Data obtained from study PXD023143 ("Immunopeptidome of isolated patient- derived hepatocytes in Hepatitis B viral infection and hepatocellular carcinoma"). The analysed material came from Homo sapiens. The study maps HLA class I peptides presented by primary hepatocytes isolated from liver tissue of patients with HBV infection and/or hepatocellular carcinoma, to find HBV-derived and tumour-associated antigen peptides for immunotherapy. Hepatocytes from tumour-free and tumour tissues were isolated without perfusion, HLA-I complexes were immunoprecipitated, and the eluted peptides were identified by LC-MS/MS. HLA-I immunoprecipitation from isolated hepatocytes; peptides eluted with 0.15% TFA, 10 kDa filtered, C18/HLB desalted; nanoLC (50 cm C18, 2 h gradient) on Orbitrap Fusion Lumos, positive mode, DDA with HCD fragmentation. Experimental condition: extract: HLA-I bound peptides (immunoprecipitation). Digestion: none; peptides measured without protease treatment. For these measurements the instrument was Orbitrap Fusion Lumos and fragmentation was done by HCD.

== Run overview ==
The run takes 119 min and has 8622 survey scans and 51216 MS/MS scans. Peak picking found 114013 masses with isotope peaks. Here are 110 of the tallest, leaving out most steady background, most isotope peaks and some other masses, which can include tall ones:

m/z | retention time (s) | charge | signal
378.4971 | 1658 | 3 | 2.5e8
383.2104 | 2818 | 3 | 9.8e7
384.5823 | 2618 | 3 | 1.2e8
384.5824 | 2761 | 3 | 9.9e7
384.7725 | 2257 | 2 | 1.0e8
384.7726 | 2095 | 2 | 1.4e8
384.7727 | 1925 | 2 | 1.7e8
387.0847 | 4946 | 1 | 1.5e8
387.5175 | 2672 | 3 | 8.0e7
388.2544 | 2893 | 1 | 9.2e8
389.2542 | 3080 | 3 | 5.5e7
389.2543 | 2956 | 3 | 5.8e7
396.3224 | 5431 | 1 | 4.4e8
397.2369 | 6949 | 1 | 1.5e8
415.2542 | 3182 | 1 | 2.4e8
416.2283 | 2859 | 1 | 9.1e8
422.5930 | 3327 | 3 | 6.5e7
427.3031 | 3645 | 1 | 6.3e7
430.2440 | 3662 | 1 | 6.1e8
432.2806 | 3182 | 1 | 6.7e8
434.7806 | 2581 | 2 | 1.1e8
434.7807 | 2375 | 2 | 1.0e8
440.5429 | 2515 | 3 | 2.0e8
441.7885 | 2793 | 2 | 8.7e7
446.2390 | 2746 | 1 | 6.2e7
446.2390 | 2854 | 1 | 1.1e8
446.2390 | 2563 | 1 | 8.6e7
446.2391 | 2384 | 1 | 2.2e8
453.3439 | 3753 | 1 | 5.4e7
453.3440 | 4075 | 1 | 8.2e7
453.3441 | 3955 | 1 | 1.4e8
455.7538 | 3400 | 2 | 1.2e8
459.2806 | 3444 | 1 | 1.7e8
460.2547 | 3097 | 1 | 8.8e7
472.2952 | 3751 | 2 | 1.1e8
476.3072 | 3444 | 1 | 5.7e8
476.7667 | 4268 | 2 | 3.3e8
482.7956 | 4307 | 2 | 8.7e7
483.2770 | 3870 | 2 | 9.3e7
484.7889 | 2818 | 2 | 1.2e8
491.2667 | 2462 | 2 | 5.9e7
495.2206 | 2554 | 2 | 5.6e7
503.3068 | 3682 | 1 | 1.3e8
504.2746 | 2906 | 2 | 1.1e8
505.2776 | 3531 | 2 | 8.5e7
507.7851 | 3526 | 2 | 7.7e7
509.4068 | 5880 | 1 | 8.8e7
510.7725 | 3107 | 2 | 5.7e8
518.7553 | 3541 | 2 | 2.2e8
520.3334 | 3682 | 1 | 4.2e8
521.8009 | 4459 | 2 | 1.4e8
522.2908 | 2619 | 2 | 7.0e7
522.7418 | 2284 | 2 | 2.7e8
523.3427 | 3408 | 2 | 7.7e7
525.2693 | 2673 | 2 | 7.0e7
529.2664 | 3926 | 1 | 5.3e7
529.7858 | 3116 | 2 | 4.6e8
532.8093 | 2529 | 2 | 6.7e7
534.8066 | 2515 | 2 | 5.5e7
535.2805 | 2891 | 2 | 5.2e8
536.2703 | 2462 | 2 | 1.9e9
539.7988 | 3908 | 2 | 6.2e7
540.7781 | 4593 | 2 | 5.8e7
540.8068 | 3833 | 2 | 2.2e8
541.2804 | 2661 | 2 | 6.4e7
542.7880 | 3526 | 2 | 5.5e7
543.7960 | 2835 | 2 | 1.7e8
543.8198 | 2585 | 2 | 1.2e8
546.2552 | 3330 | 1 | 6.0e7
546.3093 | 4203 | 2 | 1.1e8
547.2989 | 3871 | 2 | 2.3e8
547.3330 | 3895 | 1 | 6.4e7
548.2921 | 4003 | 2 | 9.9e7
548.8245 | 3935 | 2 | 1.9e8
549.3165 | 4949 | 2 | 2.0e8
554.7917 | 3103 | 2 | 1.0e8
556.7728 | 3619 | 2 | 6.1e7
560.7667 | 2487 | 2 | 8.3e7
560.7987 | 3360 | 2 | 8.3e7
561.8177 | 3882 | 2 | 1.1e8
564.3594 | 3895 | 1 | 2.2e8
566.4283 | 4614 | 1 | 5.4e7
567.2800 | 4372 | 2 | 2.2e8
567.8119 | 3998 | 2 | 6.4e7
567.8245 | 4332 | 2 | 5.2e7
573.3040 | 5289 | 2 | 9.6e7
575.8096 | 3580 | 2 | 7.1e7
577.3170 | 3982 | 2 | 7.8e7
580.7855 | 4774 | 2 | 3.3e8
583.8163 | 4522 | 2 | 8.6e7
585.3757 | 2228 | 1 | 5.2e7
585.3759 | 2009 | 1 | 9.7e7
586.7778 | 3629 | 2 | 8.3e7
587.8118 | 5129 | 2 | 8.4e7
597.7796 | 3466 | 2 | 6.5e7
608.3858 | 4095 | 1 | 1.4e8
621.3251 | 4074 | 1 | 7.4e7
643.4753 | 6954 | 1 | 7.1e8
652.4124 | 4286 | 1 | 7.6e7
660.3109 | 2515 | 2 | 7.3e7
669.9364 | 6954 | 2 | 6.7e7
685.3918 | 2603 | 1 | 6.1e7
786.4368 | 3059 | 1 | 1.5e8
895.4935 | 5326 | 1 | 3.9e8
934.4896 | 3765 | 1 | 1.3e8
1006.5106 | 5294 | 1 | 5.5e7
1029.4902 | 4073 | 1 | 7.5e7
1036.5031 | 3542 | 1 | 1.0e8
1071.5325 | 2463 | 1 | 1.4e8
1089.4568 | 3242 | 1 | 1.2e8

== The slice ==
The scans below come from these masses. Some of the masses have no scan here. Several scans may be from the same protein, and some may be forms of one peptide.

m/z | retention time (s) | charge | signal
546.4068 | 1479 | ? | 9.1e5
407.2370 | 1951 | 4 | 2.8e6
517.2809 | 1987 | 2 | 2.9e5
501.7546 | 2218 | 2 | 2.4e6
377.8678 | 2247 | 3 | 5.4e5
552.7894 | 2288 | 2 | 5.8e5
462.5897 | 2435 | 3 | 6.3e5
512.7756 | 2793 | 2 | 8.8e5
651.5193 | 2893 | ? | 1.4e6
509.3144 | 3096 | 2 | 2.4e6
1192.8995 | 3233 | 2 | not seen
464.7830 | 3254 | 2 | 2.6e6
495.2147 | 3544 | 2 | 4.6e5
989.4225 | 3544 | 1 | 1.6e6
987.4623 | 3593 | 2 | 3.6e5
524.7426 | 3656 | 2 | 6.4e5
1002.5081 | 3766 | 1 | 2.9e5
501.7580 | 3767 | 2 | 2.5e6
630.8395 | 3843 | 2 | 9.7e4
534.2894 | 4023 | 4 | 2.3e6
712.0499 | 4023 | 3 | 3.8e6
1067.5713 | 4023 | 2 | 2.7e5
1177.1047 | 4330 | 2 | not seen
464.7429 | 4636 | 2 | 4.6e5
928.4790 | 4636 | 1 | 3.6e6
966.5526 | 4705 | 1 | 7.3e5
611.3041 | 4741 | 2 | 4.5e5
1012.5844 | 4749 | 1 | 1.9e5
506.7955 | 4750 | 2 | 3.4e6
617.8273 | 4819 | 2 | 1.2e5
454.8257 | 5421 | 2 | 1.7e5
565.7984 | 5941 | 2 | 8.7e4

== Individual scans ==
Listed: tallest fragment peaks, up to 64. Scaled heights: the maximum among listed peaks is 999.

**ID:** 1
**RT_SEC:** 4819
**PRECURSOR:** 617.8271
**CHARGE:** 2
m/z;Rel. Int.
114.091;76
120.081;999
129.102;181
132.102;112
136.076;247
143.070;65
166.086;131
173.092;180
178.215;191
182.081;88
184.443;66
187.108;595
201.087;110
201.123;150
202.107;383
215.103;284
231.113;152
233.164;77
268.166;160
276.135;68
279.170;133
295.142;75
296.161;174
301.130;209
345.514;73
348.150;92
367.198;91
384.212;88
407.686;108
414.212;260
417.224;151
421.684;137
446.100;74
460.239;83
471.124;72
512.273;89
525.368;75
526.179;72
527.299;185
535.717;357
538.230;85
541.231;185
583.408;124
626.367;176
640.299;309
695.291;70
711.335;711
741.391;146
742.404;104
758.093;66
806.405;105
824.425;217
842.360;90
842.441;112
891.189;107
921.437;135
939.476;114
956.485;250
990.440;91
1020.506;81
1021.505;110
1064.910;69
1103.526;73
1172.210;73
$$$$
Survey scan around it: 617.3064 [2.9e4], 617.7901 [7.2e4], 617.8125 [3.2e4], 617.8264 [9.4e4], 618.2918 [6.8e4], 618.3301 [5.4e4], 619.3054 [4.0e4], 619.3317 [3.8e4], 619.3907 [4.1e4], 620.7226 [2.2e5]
Peptide matches:
1) YHILVDTNFI | 99%
Fragment ions: 114.091: y(1)-18 | 120.081: F immonium | 132.102: y(1) | 136.076: Y immonium | 279.170: y(2) | 301.130: b(2) | 414.212: b(3) | 527.299: b(4) | 626.367: b(5) | 741.391: b(6) | 824.425: b(7)-18 | 842.441: b(7) | 956.485: b(8)

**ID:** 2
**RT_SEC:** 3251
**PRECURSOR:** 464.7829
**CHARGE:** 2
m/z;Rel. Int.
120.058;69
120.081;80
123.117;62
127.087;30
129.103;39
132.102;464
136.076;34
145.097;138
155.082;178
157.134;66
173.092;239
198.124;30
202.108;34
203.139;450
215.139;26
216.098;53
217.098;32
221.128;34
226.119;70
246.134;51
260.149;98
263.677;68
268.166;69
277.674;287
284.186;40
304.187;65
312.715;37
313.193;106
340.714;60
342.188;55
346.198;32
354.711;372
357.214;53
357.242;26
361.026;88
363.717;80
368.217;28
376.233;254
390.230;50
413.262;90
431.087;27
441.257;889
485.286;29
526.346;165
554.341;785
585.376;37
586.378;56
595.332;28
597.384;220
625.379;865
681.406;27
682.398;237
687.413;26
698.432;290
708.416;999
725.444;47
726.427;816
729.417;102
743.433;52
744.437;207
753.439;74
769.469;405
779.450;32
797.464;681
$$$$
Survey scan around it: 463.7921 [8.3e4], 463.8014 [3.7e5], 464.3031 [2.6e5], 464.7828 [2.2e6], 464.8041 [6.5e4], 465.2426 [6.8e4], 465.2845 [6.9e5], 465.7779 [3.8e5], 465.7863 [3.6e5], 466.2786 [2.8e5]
Peptide matches:
1) RANVIATAL | 99%
Fragment ions: 132.102: y(1) | 145.097: AT-28 internal | 155.082: AT-18 internal | 173.092: AT internal | 203.139: y(2) | 277.674: b(5)^2 | 304.187: y(3) | 313.193: b(6)^2 | 342.188: b(3) | 354.711: b(7)-18^2 | 357.214: y(4)-18 | 363.717: b(7)^2 | 390.230: b(8)-18^2 | 413.262: a(4) | 441.257: b(4) | 526.346: a(5) | 554.341: b(5) | 597.384: a(6) | 625.379: b(6) | 698.432: a(7) | 708.416: b(7)-18 | 726.427: b(7) | 769.469: a(8) | 779.450: b(8)-18 | 797.464: b(8)

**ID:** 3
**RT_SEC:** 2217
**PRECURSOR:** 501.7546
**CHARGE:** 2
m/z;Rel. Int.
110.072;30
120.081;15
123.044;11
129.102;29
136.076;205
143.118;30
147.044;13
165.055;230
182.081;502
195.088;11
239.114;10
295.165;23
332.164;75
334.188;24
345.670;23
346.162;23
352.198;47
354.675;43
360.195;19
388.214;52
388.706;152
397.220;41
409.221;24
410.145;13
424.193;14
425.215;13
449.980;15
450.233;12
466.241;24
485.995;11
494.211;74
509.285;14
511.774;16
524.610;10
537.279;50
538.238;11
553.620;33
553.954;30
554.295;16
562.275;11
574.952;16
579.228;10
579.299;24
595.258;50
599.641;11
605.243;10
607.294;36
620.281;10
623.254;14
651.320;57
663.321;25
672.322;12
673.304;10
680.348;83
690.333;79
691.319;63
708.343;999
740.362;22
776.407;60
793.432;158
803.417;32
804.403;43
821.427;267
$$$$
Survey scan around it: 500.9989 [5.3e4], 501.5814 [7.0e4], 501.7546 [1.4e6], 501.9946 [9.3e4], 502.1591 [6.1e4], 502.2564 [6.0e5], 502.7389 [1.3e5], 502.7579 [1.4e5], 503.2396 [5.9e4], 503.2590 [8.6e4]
Peptide matches:
1) ITHGGANGIY | 99%
Fragment ions: 110.072: H immonium | 136.076: Y immonium | 182.081: y(1) | 195.088: HG internal | 239.114: TH internal | 295.165: y(2) | 334.188: b(3)-18 | 345.670: b(8)-18^2 | 346.162: b(8)-17^2 | 352.198: b(3) | 354.675: b(8)^2 | 409.221: b(4) | 466.241: b(5) | 509.285: a(6) | 537.279: b(6) | 651.320: b(7) | 680.348: a(8) | 690.333: b(8)-18 | 691.319: b(8)-17 | 708.343: b(8) | 793.432: a(9) | 803.417: b(9)-18 | 804.403: b(9)-17 | 821.427: b(9)

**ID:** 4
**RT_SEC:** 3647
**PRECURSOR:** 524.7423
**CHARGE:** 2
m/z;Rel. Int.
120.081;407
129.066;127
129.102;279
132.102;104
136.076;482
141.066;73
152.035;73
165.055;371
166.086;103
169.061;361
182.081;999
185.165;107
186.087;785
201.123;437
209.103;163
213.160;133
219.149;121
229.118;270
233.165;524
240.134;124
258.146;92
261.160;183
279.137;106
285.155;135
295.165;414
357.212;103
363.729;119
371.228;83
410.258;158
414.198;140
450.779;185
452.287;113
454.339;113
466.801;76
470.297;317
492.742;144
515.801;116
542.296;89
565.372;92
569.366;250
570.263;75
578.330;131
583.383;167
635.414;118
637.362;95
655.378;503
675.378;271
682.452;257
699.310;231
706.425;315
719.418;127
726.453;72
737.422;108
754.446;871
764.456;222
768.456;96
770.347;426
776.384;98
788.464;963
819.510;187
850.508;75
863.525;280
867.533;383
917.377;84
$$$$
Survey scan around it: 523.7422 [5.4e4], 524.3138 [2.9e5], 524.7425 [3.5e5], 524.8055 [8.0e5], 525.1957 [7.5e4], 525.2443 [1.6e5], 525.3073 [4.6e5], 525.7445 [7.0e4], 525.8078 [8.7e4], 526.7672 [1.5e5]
Peptide matches:
1) AHVDFEAM[Oxidation]L | 90%
Fragment ions: 120.081: F immonium | 132.102: y(1) | 209.103: b(2) | 279.137: y(2) | 492.742: precursor-64^2 | 570.263: b(5) | 699.310: b(6) | 770.347: b(7) | 776.384: y(7)-64 | 917.377: b(8)

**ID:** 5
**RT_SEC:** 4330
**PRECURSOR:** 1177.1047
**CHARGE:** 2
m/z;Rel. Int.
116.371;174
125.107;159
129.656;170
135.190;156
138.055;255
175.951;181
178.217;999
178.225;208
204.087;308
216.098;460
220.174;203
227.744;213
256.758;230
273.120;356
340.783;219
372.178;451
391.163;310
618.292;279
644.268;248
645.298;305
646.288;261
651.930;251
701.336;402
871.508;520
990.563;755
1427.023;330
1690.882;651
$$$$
Peptide matches: unassigned

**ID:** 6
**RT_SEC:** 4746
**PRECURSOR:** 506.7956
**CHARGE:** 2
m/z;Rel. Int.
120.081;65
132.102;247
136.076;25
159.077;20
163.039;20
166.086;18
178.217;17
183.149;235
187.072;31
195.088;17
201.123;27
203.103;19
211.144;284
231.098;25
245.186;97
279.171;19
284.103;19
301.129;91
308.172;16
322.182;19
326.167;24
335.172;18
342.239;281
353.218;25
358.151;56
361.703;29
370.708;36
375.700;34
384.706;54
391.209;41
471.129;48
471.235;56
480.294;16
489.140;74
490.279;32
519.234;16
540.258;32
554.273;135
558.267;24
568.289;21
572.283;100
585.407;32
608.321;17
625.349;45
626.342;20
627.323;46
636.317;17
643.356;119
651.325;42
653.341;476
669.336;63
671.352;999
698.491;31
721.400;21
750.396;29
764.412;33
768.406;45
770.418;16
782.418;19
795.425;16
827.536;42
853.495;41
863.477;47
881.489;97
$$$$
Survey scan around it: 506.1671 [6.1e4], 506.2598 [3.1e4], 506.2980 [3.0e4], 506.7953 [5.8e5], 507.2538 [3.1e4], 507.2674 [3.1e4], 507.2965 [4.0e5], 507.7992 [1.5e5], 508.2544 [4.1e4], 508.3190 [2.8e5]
Peptide matches:
1) YHGLTVPLI | 99%
Fragment ions: 132.102: y(1) | 136.076: Y immonium | 183.149: PL-28 internal | 195.088: HG internal | 201.123: TV internal | 211.144: PL internal | 245.186: y(2) | 301.129: b(2) | 308.172: HGL internal | 342.239: y(3) | 358.151: b(3) | 375.700: b(7)-18^2 | 384.706: b(7)^2 | 471.235: b(4) | 554.273: b(5)-18 | 572.283: b(5) | 643.356: a(6) | 653.341: b(6)-18 | 671.352: b(6) | 750.396: b(7)-18 | 768.406: b(7) | 853.495: a(8) | 863.477: b(8)-18 | 881.489: b(8)

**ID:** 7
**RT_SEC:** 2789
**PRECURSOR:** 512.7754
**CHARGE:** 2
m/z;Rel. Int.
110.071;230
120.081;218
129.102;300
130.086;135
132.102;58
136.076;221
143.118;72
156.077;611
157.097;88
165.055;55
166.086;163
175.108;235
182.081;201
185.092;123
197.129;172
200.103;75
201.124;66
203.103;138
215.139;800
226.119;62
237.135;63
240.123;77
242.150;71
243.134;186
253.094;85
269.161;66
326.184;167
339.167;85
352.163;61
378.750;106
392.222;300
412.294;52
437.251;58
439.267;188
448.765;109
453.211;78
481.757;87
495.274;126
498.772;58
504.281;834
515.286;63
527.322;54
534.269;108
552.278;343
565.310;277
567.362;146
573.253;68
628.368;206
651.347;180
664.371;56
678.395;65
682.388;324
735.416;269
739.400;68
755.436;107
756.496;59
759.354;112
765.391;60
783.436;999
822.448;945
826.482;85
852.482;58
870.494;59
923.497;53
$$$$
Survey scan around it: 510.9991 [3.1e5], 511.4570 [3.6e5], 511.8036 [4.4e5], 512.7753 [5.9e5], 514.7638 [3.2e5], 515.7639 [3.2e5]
Peptide matches:
1) TTSGIQVRY | 99%
Fragment ions: 136.076: Y immonium | 175.108: a(2) | 182.081: y(1) | 185.092: b(2)-18 | 203.103: b(2) | 437.251: y(3) | 565.310: y(4) | 678.395: y(5) | 735.416: y(6) | 822.448: y(7) | 923.497: y(8)

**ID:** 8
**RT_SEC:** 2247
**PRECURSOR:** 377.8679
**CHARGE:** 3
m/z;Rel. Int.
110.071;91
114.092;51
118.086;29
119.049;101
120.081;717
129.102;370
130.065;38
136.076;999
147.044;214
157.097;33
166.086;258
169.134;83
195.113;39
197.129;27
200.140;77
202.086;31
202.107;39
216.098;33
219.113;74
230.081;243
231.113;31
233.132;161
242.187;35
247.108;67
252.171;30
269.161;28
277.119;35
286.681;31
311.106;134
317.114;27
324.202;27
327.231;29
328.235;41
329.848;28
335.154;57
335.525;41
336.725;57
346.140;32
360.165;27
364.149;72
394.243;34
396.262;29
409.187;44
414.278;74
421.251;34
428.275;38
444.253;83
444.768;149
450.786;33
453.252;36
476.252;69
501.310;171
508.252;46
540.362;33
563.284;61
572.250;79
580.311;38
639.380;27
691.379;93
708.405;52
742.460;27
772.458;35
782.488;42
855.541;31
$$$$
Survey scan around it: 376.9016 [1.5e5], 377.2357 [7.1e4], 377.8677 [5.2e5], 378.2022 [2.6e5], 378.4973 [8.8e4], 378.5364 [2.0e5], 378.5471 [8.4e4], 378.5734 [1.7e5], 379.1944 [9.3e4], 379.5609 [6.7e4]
Peptide matches:
1) YM[Oxidation]IKAKSQF | 98%
Fragment ions: 120.081: F immonium | 136.076: Y immonium | 166.086: y(1) | 200.140: KA internal | 216.098: SQ internal | 242.187: IK internal | 247.108: b(2)-64 | 277.119: y(2)-17 | 311.106: b(2) | 328.235: KAK internal | 364.149: y(3)-17 | 476.252: y(8)-17^2 | 563.284: y(5)-17 | 580.311: y(5) | 691.379: y(6)-17 | 708.405: y(6)

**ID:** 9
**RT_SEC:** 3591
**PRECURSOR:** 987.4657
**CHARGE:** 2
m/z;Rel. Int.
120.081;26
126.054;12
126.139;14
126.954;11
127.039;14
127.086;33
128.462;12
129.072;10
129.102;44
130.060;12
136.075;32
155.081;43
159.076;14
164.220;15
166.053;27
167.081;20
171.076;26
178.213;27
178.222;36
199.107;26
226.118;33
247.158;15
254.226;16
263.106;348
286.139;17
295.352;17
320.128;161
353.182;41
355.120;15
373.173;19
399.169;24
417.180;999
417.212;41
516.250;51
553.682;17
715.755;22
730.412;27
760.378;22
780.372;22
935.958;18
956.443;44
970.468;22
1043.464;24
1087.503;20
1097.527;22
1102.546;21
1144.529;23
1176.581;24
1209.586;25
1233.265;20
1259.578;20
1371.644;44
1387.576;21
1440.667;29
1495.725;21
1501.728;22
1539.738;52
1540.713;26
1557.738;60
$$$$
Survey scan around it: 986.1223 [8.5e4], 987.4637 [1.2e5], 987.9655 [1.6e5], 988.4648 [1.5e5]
Peptide matches:
1) LSYGYDEKSTGGISVPGPM[Oxidation] | 99%
Fragment ions: 127.086: PG-28 internal | 136.075: Y immonium | 155.081: PG internal | 159.076: TG internal | 166.053: y(1) | 199.107: y(2)-64 | 263.106: y(2) | 320.128: y(3) | 353.182: y(4)-64 | 373.173: DEK internal | 399.169: y(4)-18 | 417.180: y(4) | 516.250: y(5) | 956.443: b(8) | 1043.464: b(9) | 1144.529: b(10) | 1371.644: b(13) | 1440.667: b(14)-18 | 1539.738: b(15)-18 | 1540.713: b(15)-17 | 1557.738: b(15)

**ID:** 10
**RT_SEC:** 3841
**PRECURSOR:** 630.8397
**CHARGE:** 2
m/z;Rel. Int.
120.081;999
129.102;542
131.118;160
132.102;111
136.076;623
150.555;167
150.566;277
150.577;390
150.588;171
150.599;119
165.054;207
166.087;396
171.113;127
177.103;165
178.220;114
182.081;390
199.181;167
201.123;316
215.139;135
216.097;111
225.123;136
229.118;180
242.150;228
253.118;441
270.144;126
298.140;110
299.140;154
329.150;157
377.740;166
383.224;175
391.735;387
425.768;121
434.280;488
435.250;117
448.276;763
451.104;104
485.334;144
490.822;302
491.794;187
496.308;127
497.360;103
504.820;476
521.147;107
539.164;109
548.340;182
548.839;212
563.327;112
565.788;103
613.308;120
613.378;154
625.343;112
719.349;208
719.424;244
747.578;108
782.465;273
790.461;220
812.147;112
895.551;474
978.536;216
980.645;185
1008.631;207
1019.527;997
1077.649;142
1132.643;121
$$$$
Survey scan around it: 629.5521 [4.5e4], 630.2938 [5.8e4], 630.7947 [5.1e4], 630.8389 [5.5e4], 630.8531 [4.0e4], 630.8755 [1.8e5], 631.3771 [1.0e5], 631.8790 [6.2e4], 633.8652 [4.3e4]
Peptide matches:
1) IQNDAGVRIQF | 85%
2) another sequence or form | 15%
Fragment ions: 120.081: F immonium | 166.087: y(1) | 225.123: b(2)-17 | 242.150: b(2) | 563.327: y(4) | 565.788: y(10)-17^2 | 719.424: y(6) | 790.461: y(7) | 1019.527: y(9)

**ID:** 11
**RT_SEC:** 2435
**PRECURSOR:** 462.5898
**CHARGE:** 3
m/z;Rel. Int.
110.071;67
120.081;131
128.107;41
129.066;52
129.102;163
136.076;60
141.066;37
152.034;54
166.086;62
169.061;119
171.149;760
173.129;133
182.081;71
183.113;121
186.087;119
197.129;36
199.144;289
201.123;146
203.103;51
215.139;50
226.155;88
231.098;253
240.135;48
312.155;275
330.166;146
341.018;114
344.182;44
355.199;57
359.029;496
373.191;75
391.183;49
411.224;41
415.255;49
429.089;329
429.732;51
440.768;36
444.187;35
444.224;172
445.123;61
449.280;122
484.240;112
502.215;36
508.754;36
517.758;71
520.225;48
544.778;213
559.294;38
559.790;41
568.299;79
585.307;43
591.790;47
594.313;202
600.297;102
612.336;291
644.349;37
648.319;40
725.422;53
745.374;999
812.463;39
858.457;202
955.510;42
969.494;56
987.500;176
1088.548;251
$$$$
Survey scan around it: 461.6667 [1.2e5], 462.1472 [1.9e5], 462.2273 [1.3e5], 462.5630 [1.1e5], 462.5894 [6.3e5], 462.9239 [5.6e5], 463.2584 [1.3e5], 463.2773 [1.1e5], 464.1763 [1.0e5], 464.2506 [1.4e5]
Peptide matches:
1) VVVTEIPKEEKD | 99%
Fragment ions: 171.149: a(2) | 173.129: VT-28 internal | 183.113: VT-18 internal | 199.144: b(2) | 201.123: VT internal | 203.103: TE-28 internal | 226.155: PK internal | 231.098: TE internal | 312.155: VTE-18 internal | 330.166: VTE internal | 344.182: TEI internal | 355.199: PKE internal | 373.191: y(6)^2 | 391.183: y(3) | 429.732: y(7)^2 | 484.240: PKEE internal | 502.215: y(4)-18 | 520.225: y(4) | 544.778: y(9)^2 | 585.307: y(10)-18^2 | 594.313: y(10)^2 | 612.336: PKEEK internal | 648.319: y(5) | 745.374: y(6) | 858.457: y(7) | 969.494: y(8)-18 | 987.500: y(8) | 1088.548: y(9)

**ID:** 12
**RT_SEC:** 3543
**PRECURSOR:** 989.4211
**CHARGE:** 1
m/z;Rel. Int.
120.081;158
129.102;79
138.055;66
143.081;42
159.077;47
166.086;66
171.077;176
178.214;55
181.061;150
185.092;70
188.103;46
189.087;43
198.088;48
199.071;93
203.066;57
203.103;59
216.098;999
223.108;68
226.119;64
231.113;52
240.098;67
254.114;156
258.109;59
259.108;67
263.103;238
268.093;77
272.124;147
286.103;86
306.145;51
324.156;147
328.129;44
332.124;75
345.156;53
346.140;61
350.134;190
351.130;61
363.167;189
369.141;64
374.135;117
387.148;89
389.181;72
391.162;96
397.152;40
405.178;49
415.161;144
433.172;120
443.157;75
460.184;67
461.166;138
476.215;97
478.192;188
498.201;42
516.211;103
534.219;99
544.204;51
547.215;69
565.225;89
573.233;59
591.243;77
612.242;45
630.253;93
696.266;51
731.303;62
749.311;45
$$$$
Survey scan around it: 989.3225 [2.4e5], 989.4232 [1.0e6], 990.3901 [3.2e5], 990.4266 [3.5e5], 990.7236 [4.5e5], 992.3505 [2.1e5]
Peptide matches:
1) SQFDSTTGF | 99%
Fragment ions: 120.081: F immonium | 166.086: y(1) | 188.103: a(2) | 216.098: b(2) | 223.108: y(2) | 306.145: y(3)-18 | 324.156: y(3) | 332.124: FDS-18 internal | 350.134: FDS internal | 363.167: b(3) | 391.162: QFD internal | 460.184: b(4)-18 | 461.166: b(4)-17 | 478.192: b(4) | 547.215: b(5)-18 | 565.225: b(5) | 749.311: b(7)-18

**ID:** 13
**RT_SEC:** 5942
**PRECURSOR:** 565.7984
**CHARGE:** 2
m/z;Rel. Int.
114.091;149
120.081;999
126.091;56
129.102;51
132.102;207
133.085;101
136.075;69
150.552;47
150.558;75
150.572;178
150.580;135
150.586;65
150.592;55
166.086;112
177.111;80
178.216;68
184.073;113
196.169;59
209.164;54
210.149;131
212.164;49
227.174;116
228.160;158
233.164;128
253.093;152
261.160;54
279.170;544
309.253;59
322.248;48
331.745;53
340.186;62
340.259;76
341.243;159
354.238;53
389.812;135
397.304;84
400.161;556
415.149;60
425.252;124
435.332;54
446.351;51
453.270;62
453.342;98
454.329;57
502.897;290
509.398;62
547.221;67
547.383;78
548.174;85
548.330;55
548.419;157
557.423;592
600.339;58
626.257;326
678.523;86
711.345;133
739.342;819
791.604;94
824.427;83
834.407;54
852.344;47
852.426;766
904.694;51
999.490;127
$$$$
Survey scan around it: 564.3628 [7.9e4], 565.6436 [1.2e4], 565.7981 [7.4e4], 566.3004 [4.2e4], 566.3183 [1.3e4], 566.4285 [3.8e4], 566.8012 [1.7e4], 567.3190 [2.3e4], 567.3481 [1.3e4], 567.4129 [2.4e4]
Peptide matches:
1) DHFPEILFI | 99%
Fragment ions: 114.091: y(1)-18 | 120.081: F immonium | 132.102: y(1) | 227.174: IL internal | 253.093: b(2) | 261.160: y(2)-18 | 279.170: y(2) | 340.186: PEI internal | 400.161: b(3) | 453.270: PEIL internal | 600.339: PEILF internal | 626.257: b(5) | 711.345: a(6) | 739.342: b(6) | 824.427: a(7) | 834.407: b(7)-18 | 852.426: b(7) | 999.490: b(8)

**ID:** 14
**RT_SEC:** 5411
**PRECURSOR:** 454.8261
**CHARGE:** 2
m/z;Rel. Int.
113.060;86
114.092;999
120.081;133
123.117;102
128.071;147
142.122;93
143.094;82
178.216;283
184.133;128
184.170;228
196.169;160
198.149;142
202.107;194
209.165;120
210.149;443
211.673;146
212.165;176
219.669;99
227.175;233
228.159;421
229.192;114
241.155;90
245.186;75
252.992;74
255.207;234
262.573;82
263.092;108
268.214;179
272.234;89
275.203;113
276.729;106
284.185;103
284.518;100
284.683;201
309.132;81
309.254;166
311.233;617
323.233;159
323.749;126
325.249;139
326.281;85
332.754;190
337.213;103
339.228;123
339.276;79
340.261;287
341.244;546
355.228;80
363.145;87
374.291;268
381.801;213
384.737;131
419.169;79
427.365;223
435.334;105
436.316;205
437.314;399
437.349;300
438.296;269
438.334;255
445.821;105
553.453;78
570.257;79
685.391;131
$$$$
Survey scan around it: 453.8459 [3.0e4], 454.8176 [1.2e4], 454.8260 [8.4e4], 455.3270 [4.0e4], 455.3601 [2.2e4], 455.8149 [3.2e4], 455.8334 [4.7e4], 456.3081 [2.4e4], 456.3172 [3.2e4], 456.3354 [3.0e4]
Peptide matches: no reliable match

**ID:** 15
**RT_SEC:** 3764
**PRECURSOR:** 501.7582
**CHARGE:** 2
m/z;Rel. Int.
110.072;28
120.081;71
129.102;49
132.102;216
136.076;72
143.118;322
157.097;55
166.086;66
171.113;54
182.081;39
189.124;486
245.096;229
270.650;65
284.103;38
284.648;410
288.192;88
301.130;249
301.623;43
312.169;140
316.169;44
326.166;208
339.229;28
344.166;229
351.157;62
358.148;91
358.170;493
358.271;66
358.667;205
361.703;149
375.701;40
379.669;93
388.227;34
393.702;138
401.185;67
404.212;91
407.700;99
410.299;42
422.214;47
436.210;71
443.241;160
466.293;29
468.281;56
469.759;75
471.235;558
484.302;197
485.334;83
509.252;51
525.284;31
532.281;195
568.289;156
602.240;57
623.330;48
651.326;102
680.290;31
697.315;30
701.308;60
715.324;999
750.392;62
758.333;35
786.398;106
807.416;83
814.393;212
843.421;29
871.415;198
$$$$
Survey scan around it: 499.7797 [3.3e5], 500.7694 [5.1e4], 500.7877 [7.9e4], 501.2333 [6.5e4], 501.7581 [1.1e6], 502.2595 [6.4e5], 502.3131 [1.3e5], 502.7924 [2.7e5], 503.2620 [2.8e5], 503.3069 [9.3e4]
Peptide matches:
1) YHGIPM[Oxidation]VGI | 99%
Fragment ions: 110.072: H immonium | 129.102: VG-28 internal | 132.102: y(1) | 136.076: Y immonium | 157.097: VG internal | 171.113: y(2)-18 | 189.124: y(2) | 245.096: PM[Oxidation] internal | 284.648: b(5)^2 | 288.192: y(3) | 301.130: b(2) | 344.166: PM[Oxidation]V internal | 358.148: b(3) | 358.170: b(6)^2 | 401.185: PM[Oxidation]VG internal | 407.700: b(7)^2 | 436.210: b(8)^2 | 443.241: a(4) | 468.281: y(5)-64 | 469.759: precursor-64^2 | 471.235: b(4) | 532.281: y(5) | 568.289: b(5) | 651.326: b(6)-64 | 697.315: b(6)-18 | 715.324: b(6) | 750.392: b(7)-64 | 786.398: a(7) | 807.416: b(8)-64 | 814.393: b(7) | 843.421: a(8) | 871.415: b(8)

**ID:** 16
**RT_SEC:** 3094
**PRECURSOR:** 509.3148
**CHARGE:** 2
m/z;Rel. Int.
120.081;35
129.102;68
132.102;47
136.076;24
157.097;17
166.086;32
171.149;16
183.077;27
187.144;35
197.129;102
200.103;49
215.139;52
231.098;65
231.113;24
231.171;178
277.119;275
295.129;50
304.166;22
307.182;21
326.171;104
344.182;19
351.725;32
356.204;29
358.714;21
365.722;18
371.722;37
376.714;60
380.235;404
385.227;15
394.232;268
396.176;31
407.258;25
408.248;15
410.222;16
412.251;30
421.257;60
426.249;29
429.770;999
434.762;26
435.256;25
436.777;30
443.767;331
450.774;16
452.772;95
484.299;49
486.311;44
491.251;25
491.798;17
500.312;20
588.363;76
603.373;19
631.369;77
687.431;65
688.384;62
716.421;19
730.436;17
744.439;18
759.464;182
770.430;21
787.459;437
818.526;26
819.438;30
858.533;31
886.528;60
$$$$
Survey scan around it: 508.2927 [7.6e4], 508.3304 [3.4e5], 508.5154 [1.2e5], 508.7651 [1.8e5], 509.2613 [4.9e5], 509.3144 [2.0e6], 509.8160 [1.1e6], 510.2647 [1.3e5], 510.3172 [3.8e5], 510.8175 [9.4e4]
Peptide matches:
1) AQRKFGVVL | 99%
Fragment ions: 120.081: F immonium | 132.102: y(1) | 183.077: b(2)-17 | 200.103: b(2) | 231.171: y(2) | 304.166: FGV internal | 307.182: b(5)-18^2 | 356.204: b(3) | 385.227: b(7)-18^2 | 394.232: b(7)^2 | 434.762: b(8)-18^2 | 435.256: b(8)-17^2 | 443.767: b(8)^2 | 484.299: b(4) | 500.312: precursor-18^2 | 603.373: a(5) | 631.369: b(5) | 688.384: b(6) | 759.464: a(7) | 770.430: b(7)-17 | 787.459: b(7) | 818.526: y(7) | 858.533: a(8) | 886.528: b(8)

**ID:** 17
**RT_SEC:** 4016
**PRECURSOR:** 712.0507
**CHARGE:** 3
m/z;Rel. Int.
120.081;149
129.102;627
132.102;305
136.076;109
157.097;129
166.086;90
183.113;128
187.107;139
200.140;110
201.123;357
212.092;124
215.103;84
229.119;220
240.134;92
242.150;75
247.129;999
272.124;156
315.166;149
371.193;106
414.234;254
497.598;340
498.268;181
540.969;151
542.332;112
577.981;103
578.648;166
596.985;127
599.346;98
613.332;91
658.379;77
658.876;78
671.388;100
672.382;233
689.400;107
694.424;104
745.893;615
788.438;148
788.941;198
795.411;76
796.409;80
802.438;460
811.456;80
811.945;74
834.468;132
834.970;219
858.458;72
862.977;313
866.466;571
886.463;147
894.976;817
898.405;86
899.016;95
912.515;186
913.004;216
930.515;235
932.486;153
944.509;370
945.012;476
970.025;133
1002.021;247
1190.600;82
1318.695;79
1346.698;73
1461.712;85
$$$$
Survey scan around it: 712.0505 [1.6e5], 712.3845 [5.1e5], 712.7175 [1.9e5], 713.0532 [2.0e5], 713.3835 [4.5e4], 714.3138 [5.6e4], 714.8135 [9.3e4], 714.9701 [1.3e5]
Peptide matches:
1) AKDVKFGADARALM[Oxidation]LQGVDL | 99%
Fragment ions: 120.081: F immonium | 129.102: GV-28 internal | 132.102: y(1) | 157.097: GV internal | 183.113: b(2)-17 | 187.107: DV-28 internal | 200.140: b(2) | 215.103: DV internal | 229.119: y(2)-18 | 242.150: LQ internal | 247.129: y(2) | 272.124: GVD internal | 315.166: b(3) | 414.234: b(4) | 542.332: b(5) | 671.388: b(6)-18 | 672.382: b(13)^2 | 689.400: b(6) | 745.893: b(14)^2 | 802.438: b(15)^2 | 866.466: b(16)^2 | 886.463: y(8)-18 | 894.976: b(17)^2 | 932.486: b(9) | 944.509: b(18)^2 | 945.012: b(18)^2 M+1 | 1002.021: b(19)^2

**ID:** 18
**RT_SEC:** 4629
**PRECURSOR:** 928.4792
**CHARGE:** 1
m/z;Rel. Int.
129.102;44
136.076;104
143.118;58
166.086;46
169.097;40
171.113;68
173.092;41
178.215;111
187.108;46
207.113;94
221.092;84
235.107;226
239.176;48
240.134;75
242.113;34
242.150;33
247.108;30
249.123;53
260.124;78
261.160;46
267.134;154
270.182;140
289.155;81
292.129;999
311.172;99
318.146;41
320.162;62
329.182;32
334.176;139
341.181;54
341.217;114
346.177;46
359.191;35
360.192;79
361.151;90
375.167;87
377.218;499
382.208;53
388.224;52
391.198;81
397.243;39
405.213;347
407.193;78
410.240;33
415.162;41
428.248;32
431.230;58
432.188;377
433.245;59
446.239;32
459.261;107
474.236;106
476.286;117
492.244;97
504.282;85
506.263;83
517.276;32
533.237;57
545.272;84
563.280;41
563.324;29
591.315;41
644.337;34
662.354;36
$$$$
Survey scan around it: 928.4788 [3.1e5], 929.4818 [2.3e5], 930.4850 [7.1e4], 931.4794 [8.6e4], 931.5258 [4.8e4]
Peptide matches:
1) AYGLVSATF | 99%
Fragment ions: 136.076: Y immonium | 166.086: y(1) | 207.113: a(2) | 235.107: b(2) | 242.113: SAT-18 internal | 249.123: y(2)-18 | 260.124: SAT internal | 267.134: y(2) | 270.182: GLV internal | 292.129: b(3) | 320.162: y(3)-18 | 334.176: YGL internal | 359.191: VSAT internal | 377.218: a(4) | 405.213: b(4) | 407.193: y(4)-18 | 433.245: YGLV internal | 476.286: a(5) | 504.282: b(5) | 506.263: y(5)-18 | 591.315: b(6) | 644.337: b(7)-18 | 662.354: b(7)

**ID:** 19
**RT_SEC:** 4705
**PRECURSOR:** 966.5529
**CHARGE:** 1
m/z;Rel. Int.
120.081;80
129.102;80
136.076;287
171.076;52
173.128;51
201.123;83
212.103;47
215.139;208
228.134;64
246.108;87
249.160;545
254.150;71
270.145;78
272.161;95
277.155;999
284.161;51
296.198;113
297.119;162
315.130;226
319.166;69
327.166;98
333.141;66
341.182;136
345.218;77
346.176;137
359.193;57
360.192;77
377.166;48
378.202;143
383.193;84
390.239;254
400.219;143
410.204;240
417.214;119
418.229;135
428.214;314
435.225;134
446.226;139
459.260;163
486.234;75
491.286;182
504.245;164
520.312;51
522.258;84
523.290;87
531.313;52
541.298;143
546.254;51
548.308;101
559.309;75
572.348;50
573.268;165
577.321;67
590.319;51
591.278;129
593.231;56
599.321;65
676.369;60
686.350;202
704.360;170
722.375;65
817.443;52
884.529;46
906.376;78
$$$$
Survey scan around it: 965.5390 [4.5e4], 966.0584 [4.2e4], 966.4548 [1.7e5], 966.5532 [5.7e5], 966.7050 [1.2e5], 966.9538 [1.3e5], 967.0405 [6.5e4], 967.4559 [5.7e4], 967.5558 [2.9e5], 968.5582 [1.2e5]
Peptide matches:
1) IYITGSSII | 95%
Fragment ions: 136.076: Y immonium | 246.108: TGS internal | 249.160: a(2) | 254.150: ITG-18 internal | 272.161: ITG internal | 277.155: b(2) | 333.141: TGSS internal | 359.193: ITGS internal | 360.192: YIT-18 internal | 378.202: YIT internal | 390.239: b(3) | 435.225: YITG internal | 491.286: b(4) | 520.312: a(5) | 548.308: b(5) | 559.309: y(6)-18 | 577.321: y(6) | 704.360: b(7)-18 | 722.375: b(7) | 817.443: b(8)-18

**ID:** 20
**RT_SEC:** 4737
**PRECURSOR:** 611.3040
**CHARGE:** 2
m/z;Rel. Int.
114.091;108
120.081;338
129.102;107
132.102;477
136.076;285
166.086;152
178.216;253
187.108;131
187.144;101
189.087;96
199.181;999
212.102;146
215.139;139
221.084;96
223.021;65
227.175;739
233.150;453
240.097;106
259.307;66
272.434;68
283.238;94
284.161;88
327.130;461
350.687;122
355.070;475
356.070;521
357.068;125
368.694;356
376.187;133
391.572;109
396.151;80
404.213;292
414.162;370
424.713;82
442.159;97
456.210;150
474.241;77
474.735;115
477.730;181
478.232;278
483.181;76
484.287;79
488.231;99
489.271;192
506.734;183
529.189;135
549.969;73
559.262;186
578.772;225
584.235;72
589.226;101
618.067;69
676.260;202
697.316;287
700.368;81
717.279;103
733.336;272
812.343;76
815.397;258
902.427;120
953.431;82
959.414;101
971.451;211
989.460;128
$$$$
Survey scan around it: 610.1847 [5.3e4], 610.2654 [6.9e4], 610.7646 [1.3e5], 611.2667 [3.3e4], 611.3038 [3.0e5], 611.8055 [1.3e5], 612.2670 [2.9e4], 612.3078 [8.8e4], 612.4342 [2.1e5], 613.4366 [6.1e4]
Peptide matches:
1) ILFDPNDSSTL | 99%
Fragment ions: 114.091: y(1)-18 | 120.081: F immonium | 132.102: y(1) | 199.181: a(2) | 215.139: y(2)-18 | 227.175: b(2) | 233.150: y(2) | 327.130: DPN internal | 376.187: LFD internal | 414.162: PNDS internal | 442.159: DPND internal | 489.271: b(4) | 700.368: b(6) | 733.336: y(7) | 815.397: b(7) | 902.427: b(8) | 971.451: b(9)-18 | 989.460: b(9)

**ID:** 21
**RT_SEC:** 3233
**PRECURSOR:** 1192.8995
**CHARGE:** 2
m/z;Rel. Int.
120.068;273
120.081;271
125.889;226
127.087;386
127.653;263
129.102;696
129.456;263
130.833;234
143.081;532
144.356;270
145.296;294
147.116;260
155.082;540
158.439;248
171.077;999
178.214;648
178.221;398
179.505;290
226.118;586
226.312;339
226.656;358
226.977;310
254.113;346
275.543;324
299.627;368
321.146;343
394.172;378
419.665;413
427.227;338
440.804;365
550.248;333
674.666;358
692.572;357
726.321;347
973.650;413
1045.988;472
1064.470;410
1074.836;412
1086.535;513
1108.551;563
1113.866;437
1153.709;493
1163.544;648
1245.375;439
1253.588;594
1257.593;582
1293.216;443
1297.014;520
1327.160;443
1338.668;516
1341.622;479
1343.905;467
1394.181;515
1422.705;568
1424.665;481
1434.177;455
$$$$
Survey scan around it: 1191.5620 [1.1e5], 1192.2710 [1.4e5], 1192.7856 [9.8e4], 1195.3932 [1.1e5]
Peptide matches: no peptide assigned

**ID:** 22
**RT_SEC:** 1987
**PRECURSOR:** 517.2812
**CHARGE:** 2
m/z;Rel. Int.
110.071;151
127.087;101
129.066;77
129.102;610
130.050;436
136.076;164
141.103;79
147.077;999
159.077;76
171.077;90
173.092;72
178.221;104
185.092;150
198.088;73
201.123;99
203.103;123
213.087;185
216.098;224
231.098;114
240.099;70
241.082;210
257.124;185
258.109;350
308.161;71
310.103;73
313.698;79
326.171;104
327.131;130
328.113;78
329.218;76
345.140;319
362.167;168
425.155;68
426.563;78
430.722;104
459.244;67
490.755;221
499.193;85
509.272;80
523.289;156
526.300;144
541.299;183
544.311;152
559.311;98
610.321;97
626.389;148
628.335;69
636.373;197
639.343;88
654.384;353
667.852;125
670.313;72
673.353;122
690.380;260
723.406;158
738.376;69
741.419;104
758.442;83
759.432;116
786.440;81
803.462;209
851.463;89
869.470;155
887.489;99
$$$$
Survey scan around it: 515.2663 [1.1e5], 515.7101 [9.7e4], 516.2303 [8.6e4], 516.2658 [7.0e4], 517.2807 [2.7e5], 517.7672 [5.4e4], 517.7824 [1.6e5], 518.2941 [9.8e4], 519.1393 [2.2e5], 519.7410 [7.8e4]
Peptide matches:
1) ETIKSISQQ | 98%
Fragment ions: 129.066: y(1)-18 | 130.050: y(1)-17 | 147.077: y(1) | 198.088: SQ-18 internal | 201.123: SI internal | 203.103: a(2) | 213.087: b(2)-18 | 216.098: SQ internal | 231.098: b(2) | 257.124: y(2)-18 | 258.109: y(2)-17 | 326.171: b(3)-18 | 329.218: IKS internal | 345.140: y(3)-17 | 362.167: y(3) | 541.299: b(5)-18 | 559.311: b(5) | 654.384: b(6)-18 | 673.353: y(6)-17 | 690.380: y(6) | 741.419: b(7)-18 | 759.432: b(7) | 786.440: y(7)-17 | 803.462: y(7) | 869.470: b(8)-18 | 887.489: b(8)

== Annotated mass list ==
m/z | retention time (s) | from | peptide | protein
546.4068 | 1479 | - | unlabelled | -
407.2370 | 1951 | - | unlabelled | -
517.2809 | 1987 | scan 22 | ETIKSISQQ | FUBP1
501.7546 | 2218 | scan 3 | ITHGGANGIY | UGT2B10 (or a close relative)
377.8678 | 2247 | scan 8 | YM[Oxidation]IKAKSQF | AP1M1
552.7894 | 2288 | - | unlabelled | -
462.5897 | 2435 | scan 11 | VVVTEIPKEEKD | HSPD1
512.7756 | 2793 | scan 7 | TTSGIQVRY | AP1M1
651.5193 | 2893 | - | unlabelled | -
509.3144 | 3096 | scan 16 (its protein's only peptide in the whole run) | AQRKFGVVL | COPE (rests on one peptide)
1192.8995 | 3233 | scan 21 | unlabelled | -
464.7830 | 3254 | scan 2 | RANVIATAL | UGT2B10 (or a close relative)
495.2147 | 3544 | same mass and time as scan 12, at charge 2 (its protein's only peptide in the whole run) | SQFDSTTGF | BET1 (rests on one peptide)
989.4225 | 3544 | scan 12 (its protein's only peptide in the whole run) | SQFDSTTGF | BET1 (rests on one peptide)
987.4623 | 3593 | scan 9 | LSYGYDEKSTGGISVPGPM[Oxidation] | COL1A1
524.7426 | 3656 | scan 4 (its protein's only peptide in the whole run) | AHVDFEAM[Oxidation]L | YJU2 (rests on one peptide)
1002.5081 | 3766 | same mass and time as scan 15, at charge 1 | YHGIPM[Oxidation]VGI | UGT2B10 (or a close relative)
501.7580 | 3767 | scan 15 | YHGIPM[Oxidation]VGI | UGT2B10 (or a close relative)
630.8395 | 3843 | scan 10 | IQNDAGVRIQF | FUBP1 (or a close relative)
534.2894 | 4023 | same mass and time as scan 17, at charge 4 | AKDVKFGADARALM[Oxidation]LQGVDL | HSPD1
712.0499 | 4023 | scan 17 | AKDVKFGADARALM[Oxidation]LQGVDL | HSPD1
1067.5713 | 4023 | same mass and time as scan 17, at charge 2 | AKDVKFGADARALM[Oxidation]LQGVDL | HSPD1
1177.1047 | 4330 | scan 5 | unlabelled | -
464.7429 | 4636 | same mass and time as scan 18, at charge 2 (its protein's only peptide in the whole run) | AYGLVSATF | MFSD14A (rests on one peptide)
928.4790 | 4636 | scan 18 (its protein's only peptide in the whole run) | AYGLVSATF | MFSD14A (rests on one peptide)
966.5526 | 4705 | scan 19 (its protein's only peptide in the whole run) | IYITGSSII | ATP6V0B (rests on one peptide)
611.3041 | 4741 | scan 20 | ILFDPNDSSTL | UGT2B10
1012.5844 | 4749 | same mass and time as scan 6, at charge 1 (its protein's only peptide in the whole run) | YHGLTVPLI | ATP6V0E1 (rests on one peptide)
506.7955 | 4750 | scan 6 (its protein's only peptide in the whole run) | YHGLTVPLI | ATP6V0E1 (rests on one peptide)
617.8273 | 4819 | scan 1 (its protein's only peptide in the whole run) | YHILVDTNFI | FCF1 (rests on one peptide)
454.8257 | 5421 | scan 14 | unlabelled | -
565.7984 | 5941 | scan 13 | DHFPEILFI | ZSWIM1

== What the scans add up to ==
- Scans 2, 3, 15 and 20: 4 peptides of UDP-glucuronosyltransferase 2B10 (UGT2B10, P36537). These scans cover residues 61-71, 319-327, 371-380 and 384-392 of its 528 residues. 3 of the peptides could also come from a close relative.
- Scans 7 and 8: 2 peptides of AP-1 complex subunit mu-1 (AP1M1, Q9BXS5). These scans cover residues 293-301 and 386-394 of its 423 residues.
- Scans 10 and 22: 2 peptides of Far upstream element-binding protein 1 (FUBP1, Q96AE4). These scans cover residues 301-311 and 397-405 of its 644 residues. 1 of the peptides could also come from a close relative.
- Scans 11 and 17: 2 peptides of 60 kDa heat shock protein, mitochondrial (HSPD1, P10809). These scans cover residues 27-46 and 544-555 of its 573 residues.